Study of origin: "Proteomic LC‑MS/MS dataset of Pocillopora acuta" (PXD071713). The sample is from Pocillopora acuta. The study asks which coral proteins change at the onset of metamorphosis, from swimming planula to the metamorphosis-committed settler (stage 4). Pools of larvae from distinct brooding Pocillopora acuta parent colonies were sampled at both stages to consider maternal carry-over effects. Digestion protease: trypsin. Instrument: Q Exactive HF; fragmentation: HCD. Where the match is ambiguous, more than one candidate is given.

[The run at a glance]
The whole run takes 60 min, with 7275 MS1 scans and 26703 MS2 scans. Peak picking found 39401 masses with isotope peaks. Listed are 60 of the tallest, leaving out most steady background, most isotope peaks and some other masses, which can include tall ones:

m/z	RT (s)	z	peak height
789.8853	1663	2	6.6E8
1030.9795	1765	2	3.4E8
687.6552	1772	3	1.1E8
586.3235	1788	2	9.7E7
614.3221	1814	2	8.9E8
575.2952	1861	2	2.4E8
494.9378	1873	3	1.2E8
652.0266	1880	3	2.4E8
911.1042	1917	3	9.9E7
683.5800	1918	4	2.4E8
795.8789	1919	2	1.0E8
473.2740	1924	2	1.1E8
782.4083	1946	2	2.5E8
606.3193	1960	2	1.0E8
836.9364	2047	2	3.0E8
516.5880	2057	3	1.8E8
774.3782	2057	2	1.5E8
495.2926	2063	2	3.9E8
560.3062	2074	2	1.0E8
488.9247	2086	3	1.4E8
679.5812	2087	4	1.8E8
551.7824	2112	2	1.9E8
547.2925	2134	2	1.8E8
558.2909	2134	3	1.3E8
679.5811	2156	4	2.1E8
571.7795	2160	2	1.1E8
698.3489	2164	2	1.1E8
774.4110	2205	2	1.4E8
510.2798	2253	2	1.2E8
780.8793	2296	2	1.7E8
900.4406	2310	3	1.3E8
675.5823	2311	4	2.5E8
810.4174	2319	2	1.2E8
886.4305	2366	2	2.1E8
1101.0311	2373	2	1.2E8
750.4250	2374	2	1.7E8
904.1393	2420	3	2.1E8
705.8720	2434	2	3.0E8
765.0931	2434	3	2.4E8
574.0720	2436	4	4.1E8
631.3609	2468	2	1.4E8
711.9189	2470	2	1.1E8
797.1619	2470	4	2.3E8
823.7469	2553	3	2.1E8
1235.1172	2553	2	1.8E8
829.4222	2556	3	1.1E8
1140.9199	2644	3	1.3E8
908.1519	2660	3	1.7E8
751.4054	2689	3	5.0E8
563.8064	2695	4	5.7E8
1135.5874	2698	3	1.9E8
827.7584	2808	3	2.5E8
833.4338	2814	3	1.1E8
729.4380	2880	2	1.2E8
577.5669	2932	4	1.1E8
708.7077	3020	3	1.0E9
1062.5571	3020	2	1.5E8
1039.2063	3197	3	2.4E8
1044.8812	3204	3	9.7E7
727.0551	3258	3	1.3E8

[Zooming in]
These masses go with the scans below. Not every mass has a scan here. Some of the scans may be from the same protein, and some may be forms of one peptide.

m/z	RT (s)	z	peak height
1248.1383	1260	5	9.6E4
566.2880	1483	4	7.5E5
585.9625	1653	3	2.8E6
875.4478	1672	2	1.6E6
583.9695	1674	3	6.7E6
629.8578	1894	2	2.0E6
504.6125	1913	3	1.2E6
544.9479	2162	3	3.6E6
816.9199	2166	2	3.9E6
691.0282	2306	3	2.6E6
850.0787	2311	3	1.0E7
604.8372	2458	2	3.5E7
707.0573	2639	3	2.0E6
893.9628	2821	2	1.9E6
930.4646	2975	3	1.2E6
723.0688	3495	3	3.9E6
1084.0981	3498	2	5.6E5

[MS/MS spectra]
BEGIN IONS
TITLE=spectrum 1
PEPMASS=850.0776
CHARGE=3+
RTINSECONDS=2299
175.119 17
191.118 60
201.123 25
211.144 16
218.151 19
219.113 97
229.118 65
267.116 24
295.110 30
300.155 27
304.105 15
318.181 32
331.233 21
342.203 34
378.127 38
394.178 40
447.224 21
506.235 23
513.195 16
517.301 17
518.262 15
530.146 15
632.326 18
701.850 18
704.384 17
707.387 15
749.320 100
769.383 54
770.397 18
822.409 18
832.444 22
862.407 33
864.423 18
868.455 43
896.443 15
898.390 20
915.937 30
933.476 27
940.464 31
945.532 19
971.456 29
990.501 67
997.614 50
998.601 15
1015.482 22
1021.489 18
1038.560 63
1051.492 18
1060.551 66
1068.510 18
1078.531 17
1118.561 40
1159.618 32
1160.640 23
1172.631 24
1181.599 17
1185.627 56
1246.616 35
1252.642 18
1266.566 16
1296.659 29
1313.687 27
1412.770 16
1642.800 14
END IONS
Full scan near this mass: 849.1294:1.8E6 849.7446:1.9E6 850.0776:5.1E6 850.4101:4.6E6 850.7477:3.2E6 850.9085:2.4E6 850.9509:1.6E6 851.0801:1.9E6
Labelled peaks: 175.12 [y1] | 267.12 [a2] | 295.11 [b2] | 394.18 [b3] | 940.46 [y8] | 1021.49 [y18^2] | 1051.49 [y9-NH3] | 1068.51 [y9] | 1118.56 [y20-H2O^2] | 1181.60 [y10] | 1252.64 [y11]
Possible sequences:
1. M(ox)FVLDEADVM(ox)IALQGHQDQSIR: 90%
From: RNA helicase (PMEA_00028234, A0AAU9XS30, Pocillopora meandrina)
Probable co-eluting peptide: DILLQQGPEGFASAVR, 2+, precursor 850.95. Ions: 229.12 [b2] | 342.20 [b3] | 707.39 [y7] | 933.48 [y9] | 990.50 [y10] | 1246.62 [y12]

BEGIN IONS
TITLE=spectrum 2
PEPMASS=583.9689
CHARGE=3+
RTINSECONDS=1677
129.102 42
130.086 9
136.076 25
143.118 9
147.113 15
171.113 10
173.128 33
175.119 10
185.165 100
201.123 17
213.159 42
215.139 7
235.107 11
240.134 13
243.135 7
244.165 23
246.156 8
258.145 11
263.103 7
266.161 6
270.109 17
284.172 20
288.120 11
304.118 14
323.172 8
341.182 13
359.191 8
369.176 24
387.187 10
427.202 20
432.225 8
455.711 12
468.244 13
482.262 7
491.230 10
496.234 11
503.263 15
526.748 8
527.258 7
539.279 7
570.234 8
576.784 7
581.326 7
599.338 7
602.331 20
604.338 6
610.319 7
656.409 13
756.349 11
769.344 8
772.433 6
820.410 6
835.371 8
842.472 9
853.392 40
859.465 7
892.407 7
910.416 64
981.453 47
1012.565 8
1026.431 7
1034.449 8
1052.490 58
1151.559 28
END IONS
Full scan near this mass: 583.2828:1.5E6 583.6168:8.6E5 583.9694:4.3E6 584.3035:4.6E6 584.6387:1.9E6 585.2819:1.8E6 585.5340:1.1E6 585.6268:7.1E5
Labelled peaks: 129.10 [y1-H2O] | 130.09 [y1-NH3] | 143.12 [internal-VA-CO] | 147.11 [y1] | 171.11 [internal-VA] | 173.13 [internal-TV-CO] | 185.17 [a2] | 201.12 [internal-TV] | 213.16 [b2] | 215.14 [internal-LE-CO] | 240.13 [internal-GTV-H2O] | 243.14 [internal-LE] | 258.15 [internal-GTV] | 266.16 [y2-H2O] | 270.11 [internal-EGT-H2O] | 284.17 [y2] | 288.12 [internal-EGT] | 387.19 [internal-EGTV] | 427.20 [y7^2] | 455.71 [y8^2] | 482.26 [b5-H2O] | 491.23 [y9^2] | 526.75 [y10^2] | 570.23 [internal-PGNWD] | 581.33 [b6-H2O] | 599.34 [b6] | 756.35 [y6] | 853.39 [y7] | 892.41 [y8-H2O] | 910.42 [y8] | 981.45 [y9] | 1052.49 [y10] | 1151.56 [y11]
Possible sequences:
1. VLEGTVVAAGPGNWDHK: 99%
From: 10 kDa heat shock protein, mitochondrial (PMEA_00014317, A0AAU9WYB0, Pocillopora meandrina)

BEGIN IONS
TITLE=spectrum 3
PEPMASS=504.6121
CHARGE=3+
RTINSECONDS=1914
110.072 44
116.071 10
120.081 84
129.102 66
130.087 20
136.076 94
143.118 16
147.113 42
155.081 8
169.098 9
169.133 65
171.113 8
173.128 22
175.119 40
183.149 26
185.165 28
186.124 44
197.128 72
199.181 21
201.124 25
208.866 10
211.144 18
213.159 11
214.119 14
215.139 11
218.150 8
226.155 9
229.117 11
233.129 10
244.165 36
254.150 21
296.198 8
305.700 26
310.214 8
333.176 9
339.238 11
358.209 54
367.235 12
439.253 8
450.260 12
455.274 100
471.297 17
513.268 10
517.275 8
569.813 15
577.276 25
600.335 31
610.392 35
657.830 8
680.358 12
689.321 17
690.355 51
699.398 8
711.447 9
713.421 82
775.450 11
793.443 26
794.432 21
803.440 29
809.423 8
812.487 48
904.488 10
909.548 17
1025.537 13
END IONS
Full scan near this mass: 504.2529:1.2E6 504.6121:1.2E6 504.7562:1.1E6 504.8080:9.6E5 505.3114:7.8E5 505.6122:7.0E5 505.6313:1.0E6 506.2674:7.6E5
Labelled peaks: 110.07 [immonium H] | 129.10 [y1-H2O] | 130.09 [y1-NH3] | 136.08 [immonium Y] | 147.11 [y1] | 201.12 [y2-NH3] | 218.15 [y2] | 233.13 [a2] | 450.26 [y12^3] | 513.27 [y9^2] | 569.81 [y10^2] | 1025.54 [y9]
Possible sequences:
1. YPLLSDLNHQIAK: 90%
From: thioredoxin-dependent peroxiredoxin (PMEA_00033463, A0AAU9W5N1, Pocillopora meandrina)
Probable co-eluting peptide: QRYELLTPGVIPK, 3+, precursor 505.30. Ions: 244.17 [y2] | 577.28 [b4] | 610.39 [y6] | 690.36 [b5] | 803.44 [b6] | 904.49 [b7]

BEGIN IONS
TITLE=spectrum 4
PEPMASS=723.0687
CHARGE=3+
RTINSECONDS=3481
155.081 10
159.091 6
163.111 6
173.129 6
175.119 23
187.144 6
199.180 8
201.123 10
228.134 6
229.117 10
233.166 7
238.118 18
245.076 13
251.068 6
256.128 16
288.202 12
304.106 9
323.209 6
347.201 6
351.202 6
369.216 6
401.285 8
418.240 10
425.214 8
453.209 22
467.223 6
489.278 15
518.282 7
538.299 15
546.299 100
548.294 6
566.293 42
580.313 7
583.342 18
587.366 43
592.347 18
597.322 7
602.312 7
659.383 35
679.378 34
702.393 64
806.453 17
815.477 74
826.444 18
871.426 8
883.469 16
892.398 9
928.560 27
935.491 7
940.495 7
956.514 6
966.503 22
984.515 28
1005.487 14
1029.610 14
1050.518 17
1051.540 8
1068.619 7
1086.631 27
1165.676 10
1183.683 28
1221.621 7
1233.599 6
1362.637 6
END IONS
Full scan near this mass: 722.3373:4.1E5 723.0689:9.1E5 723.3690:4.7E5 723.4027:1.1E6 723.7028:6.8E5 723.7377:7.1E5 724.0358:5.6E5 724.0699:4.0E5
Labelled peaks: 155.08 [internal-PG] | 159.09 [immonium W] | 173.13 [a2] | 175.12 [y1] | 201.12 [b2] | 229.12 [internal-LD] | 238.12 [internal-GTP-H2O] | 256.13 [internal-GTP] | 288.20 [y2] | 369.22 [internal-PGTL] | 401.29 [y3] | 425.21 [a4] | 453.21 [b4] | 467.22 [internal-TDHI] | 538.30 [a5] | 566.29 [b5] | 583.34 [y10-H2O^2] | 587.37 [y4] | 592.35 [y10^2] | 597.32 [internal-PGTLLD] | 679.38 [b6] | 702.39 [y5] | 815.48 [y6] | 826.44 [b7] | 883.47 [b8] | 928.56 [y7] | 940.50 [b17^2] | 956.51 [a9] | 966.50 [b9-H2O] | 984.52 [b9] | 1029.61 [y8] | 1068.62 [y9-H2O] | 1086.63 [y9] | 1165.68 [y10-H2O] | 1183.68 [y10] | 1221.62 [b12-H2O]
Possible sequences:
1. VTDHIIFGTPGTLLDWILR: 99%
From: RNA helicase (PMEA_00028234, A0AAU9XS30, Pocillopora meandrina)

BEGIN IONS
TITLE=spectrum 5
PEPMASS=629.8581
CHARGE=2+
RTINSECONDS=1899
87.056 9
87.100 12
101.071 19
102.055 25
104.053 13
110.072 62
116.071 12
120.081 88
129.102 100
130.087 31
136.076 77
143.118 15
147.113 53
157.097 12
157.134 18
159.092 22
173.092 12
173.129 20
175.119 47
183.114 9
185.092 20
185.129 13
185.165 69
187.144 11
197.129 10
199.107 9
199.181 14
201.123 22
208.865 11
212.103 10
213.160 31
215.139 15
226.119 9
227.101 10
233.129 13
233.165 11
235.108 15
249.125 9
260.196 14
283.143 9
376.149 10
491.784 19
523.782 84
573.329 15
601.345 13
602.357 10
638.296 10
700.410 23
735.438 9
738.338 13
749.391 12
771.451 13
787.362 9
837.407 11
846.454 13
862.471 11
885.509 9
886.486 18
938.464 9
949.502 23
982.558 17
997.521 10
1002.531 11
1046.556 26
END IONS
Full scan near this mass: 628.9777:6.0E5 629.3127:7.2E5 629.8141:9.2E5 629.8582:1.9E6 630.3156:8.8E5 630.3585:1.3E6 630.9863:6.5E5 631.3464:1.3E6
Labelled peaks: 87.06 [immonium N] | 102.06 [immonium E] | 104.05 [immonium M] | 129.10 [y1-H2O] | 130.09 [y1-NH3] | 147.11 [y1] | 185.17 [a2] | 213.16 [b2] | 260.20 [y2] | 491.78 [y9-CH4SO^2] | 523.78 [y9^2] | 602.36 [y5] | 749.39 [y6] | 862.47 [y7] | 885.51 [y8-CH4SO] | 949.50 [y8] | 982.56 [y9-CH4SO] | 1046.56 [y9]
Possible sequences:
1. VLPSIM(ox)NEVLK: 99%
From: Prohibitin (pdam_00010989, A0A3M6U4C7, Pocillopora damicornis)

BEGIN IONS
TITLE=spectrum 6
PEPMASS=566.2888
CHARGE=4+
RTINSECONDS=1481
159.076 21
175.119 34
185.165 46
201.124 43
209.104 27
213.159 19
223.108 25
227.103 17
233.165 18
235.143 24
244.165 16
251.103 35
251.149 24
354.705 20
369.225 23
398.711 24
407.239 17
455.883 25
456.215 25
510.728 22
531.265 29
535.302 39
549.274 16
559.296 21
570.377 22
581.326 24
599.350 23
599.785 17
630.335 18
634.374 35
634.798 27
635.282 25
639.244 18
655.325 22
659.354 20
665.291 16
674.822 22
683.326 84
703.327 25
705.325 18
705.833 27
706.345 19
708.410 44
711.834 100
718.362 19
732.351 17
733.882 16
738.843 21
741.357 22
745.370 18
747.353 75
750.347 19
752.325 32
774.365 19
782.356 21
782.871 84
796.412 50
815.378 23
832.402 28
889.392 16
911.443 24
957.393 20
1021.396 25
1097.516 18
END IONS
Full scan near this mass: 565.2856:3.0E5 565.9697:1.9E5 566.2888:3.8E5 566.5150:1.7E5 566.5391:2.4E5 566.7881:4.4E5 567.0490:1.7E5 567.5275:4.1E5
Relative to scan 2, this peptide measures about 512.24 Da heavier. Shared peaks include scan 2's b2 and b6. Moved by the same mass, divided by the ion's charge: that scan's y1 to 659.35 (y5 here), y2 to 796.41 (y6 here), y7^2 to 683.33 (y11^2 here), y8^2 to 711.83 (y12^2 here), y9^2 to 747.35 (y13^2 here).
Labelled peaks: 159.08 [internal-GT] | 175.12 [y1] | 185.17 [a2] | 201.12 [internal-TV] | 213.16 [b2] | 398.71 [y6^2] | 455.88 [y11^3] | 456.22 [y11^3 iso1] | 531.27 [y4] | 549.27 [y8^2] | 581.33 [b6-H2O] | 599.35 [b6] | 634.80 [y10^2] | 659.35 [y5] | 674.82 [y11-NH3^2] | 683.33 [y11^2] | 703.33 [y12-NH3^2] | 711.83 [y12^2] | 738.84 [y13-NH3^2] | 747.35 [y13^2] | 774.37 [y14-NH3^2] | 782.87 [y14^2] | 796.41 [y6] | 832.40 [y15^2] | 911.44 [y7] | 1097.52 [y8]
Possible sequences:
1. VLEGTVVAAGPGNWDHKNNQR: 99%
From: 10 kDa heat shock protein, mitochondrial (PMEA_00014317, A0AAU9WYB0, Pocillopora meandrina)

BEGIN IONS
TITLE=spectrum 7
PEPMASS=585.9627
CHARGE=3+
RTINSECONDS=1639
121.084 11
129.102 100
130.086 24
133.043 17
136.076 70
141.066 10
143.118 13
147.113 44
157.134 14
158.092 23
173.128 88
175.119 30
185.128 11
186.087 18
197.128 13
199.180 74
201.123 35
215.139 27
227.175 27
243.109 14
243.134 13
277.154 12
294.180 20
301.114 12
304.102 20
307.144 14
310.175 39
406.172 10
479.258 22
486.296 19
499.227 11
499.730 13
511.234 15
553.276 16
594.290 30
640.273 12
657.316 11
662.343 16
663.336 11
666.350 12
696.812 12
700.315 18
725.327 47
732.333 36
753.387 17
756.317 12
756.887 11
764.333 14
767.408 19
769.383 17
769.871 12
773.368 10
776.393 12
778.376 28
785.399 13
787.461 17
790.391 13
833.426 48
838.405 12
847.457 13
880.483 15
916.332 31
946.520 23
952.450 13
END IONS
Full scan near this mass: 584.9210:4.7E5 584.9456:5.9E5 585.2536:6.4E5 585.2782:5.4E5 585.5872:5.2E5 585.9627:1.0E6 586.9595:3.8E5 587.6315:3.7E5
Labelled peaks: 136.08 [immonium Y] | 158.09 [y1-NH3] | 173.13 [a2] | 175.12 [y1] | 201.12 [b2] | 657.32 [y12^2] | 769.38 [y14-H2O^2] | 769.87 [y14-NH3^2] | 778.38 [y14^2] | 833.43 [y8] | 946.52 [y9]
Possible sequences:
1. TVELDDHLGGGPVQYR: 90%
2. NAGEM(ox)IDKLTLTYNR via the M+1 peak: 10%
Another sequence also explains some of the peaks.
From: HP domain-containing protein (pdam_00001693, A0A3M6UPL6, Pocillopora damicornis)
Probable co-eluting peptide: FGNHGC(cam)EGGLMDNAFK, 3+, precursor 585.25. Ions: 147.11 [y1] | 294.18 [y2] | 479.26 [y4] | 594.29 [y5] | 725.33 [y6] | 916.33 [b9] | 952.45 [y9]

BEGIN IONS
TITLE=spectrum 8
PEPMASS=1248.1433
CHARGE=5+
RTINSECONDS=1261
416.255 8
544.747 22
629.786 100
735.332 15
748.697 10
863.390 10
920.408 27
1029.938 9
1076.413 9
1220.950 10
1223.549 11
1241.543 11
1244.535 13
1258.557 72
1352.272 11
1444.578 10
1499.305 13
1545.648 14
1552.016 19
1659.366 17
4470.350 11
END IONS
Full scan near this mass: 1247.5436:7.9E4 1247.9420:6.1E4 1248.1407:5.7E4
Labelled peaks: none
Possible sequences: no confident match

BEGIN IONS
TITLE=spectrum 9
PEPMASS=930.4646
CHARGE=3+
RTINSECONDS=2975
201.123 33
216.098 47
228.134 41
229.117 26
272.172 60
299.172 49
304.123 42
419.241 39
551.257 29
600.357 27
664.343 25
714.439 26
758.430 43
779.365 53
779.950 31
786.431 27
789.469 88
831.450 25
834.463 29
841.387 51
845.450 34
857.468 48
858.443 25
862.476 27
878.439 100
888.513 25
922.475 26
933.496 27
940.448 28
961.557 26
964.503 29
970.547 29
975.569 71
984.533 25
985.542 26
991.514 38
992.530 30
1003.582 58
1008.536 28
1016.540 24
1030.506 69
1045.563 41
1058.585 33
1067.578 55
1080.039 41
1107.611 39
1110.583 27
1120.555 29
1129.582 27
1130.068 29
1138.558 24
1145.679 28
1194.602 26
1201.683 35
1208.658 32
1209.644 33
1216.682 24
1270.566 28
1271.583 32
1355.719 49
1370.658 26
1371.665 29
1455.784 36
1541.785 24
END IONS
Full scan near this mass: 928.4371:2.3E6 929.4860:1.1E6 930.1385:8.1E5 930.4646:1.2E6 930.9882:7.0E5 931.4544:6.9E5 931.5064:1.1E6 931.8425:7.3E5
Labelled peaks: 272.17 [y2] | 299.17 [b3] | 600.36 [y5] | 786.43 [y6] | 857.47 [y7] | 970.55 [y8] | 1030.51 [y18^2] | 1080.04 [y19^2] | 1107.61 [y9] | 1120.56 [y20-H2O^2] | 1129.58 [y20^2] | 1208.66 [y10] | 1355.72 [y11]
Possible sequences:
1. AINTEVVGC(cam)SVDSVFTHLAWINTPR via the M+3 peak: 70%
2. AIN(deam)TEVVGC(cam)SVDSVFTHLAWINTPR via the M+2 peak: 25%
The 1 Da shift has two readings: isotope or deamidation.
From: thioredoxin-dependent peroxiredoxin (PMEA_00033463, A0AAU9W5N1, Pocillopora meandrina)

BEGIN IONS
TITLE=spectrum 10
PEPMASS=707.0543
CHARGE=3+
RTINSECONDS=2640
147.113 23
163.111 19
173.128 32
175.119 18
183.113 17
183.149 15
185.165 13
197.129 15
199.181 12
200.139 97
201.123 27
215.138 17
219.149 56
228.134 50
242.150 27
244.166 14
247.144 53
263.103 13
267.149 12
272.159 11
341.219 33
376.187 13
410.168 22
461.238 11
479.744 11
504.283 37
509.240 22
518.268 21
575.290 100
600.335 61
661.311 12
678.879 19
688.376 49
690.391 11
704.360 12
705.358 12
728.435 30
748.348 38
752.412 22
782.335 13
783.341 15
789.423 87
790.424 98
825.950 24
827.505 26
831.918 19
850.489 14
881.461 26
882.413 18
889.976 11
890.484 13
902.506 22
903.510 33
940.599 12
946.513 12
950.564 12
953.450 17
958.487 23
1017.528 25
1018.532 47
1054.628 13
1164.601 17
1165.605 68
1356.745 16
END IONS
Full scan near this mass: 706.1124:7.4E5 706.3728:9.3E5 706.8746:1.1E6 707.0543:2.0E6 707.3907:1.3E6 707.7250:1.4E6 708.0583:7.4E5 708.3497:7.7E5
Labelled peaks: 147.11 [y1] | 200.14 [a2] | 228.13 [b2] | 341.22 [b3] | 600.34 [y5] | 678.88 [y12^2] | 728.44 [y6] | 752.41 [y13^2] | 825.95 [y14^2] | 827.51 [y7] | 881.46 [y15-NH3^2] | 889.98 [y15^2] | 890.48 [y15^2 iso1] | 946.51 [y16^2] | 1054.63 [y9] | 1356.75 [y12]
Possible sequences:
1. NLLQFFSNTNIVKPDQIK: 99%
From: Programmed cell death protein 4 (PMEA_00027133, A0AAU9XQF5, Pocillopora meandrina)

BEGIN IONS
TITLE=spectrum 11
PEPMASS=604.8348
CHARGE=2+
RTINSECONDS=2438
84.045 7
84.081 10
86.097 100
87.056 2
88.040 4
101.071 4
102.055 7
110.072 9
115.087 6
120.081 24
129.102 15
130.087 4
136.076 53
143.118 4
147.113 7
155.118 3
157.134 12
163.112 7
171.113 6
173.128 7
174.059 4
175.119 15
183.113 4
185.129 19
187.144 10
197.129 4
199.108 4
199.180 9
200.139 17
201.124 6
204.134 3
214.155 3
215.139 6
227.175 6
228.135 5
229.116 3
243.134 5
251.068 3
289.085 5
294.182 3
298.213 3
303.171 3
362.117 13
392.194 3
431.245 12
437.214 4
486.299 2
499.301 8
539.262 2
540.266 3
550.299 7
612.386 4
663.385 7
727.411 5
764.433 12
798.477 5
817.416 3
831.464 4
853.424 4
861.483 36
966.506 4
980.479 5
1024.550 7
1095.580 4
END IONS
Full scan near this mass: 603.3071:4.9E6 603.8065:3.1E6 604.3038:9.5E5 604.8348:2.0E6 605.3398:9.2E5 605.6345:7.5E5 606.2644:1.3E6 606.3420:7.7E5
Labelled peaks: 84.08 [immonium K-NH3] | 86.10 [immonium L/I] | 120.08 [immonium F] | 129.10 [y1-H2O] | 130.09 [y1-NH3] | 147.11 [y1] | 173.13 [a2] | 183.11 [b2-H2O] | 200.14 [y2-H2O] | 201.12 [b2] | 431.25 [y8^2] | 764.43 [y7] | 861.48 [y8]
Possible sequences:
1. SIFPMKSSIAK: 25%
2. QLIDYLMVGR via the M+1 peak: 10%
Another sequence also explains some of the peaks.

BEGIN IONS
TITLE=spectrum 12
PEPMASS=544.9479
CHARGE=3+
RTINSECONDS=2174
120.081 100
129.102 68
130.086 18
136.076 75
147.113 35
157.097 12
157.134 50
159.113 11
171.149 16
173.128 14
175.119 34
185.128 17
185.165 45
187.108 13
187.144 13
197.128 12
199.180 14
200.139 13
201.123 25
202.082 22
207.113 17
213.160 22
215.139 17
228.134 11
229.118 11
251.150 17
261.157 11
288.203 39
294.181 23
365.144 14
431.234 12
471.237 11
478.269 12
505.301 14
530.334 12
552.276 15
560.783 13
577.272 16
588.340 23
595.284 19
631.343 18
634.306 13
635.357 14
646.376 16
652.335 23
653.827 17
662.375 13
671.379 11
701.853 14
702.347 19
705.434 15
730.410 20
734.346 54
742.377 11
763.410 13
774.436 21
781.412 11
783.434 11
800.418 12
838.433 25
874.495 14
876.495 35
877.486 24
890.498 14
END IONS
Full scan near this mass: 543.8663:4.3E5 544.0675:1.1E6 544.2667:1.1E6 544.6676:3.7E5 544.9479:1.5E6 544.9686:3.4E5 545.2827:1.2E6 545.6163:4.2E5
Labelled peaks: 120.08 [immonium F] | 129.10 [y1-H2O] | 130.09 [y1-NH3] | 136.08 [immonium Y] | 147.11 [y1] | 157.13 [a2] | 185.13 [b2] | 365.14 [internal-SNY] | 505.30 [y5] | 588.34 [y6-CH4SO] | 652.34 [y6] | 774.44 [y8-CH4SO] | 781.41 [y14^2] | 838.43 [y8]
Possible sequences:
1. AISNYFVSVM(ox)ASSLK: 90%
From: Macro domain-containing protein (pdam_00014900, A0A3M6UK74, Pocillopora damicornis)

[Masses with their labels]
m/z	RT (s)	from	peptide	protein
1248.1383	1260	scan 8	unknown	-
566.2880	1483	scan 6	VLEGTVVAAGPGNWDHKNNQR	10 kDa heat shock protein, mitochondrial (A0AAU9WYB0)
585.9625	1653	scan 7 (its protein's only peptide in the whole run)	TVELDDHLGGGPVQYR	HP domain-containing protein (A0A3M6UPL6) (rests on one peptide)
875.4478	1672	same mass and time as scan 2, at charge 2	VLEGTVVAAGPGNWDHK	10 kDa heat shock protein, mitochondrial (A0AAU9WYB0)
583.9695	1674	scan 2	VLEGTVVAAGPGNWDHK	10 kDa heat shock protein, mitochondrial (A0AAU9WYB0)
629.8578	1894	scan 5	VLPSIM(ox)NEVLK	Prohibitin (A0A3M6U4C7)
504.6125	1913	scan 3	YPLLSDLNHQIAK	thioredoxin-dependent peroxiredoxin (A0AAU9W5N1)
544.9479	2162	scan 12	AISNYFVSVM(ox)ASSLK	Macro domain-containing protein (A0A3M6UK74)
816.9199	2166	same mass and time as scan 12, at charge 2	AISNYFVSVM(ox)ASSLK	Macro domain-containing protein (A0A3M6UK74)
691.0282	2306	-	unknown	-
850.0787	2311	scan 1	M(ox)FVLDEADVM(ox)IALQGHQDQSIR	RNA helicase (A0AAU9XS30)
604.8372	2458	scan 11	SIFPMKSSIAK (only a guess)	-
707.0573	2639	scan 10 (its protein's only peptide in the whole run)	NLLQFFSNTNIVKPDQIK	Programmed cell death protein 4 (A0AAU9XQF5) (rests on one peptide)
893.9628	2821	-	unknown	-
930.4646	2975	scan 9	AINTEVVGC(cam)SVDSVFTHLAWINTPR via the M+3 peak (uncertain)	thioredoxin-dependent peroxiredoxin (A0AAU9W5N1)
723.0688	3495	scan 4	VTDHIIFGTPGTLLDWILR	RNA helicase (A0AAU9XS30)
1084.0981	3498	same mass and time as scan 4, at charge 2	VTDHIIFGTPGTLLDWILR	RNA helicase (A0AAU9XS30)

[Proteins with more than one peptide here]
- Scans 1 and 4: 2 peptides of RNA helicase (PMEA_00028234, A0AAU9XS30, Pocillopora meandrina). These scans cover residues 203-221 and 232-253 of its 891 residues.
- Scans 2 and 6: 2 peptides of 10 kDa heat shock protein, mitochondrial (PMEA_00014317, A0AAU9WYB0, Pocillopora meandrina). These scans cover residues 44-64 of its 105 residues.
- Scans 3 and 9: 2 peptides of thioredoxin-dependent peroxiredoxin (PMEA_00033463, A0AAU9W5N1, Pocillopora meandrina). These scans cover residues 38-62 and 72-84 of its 178 residues.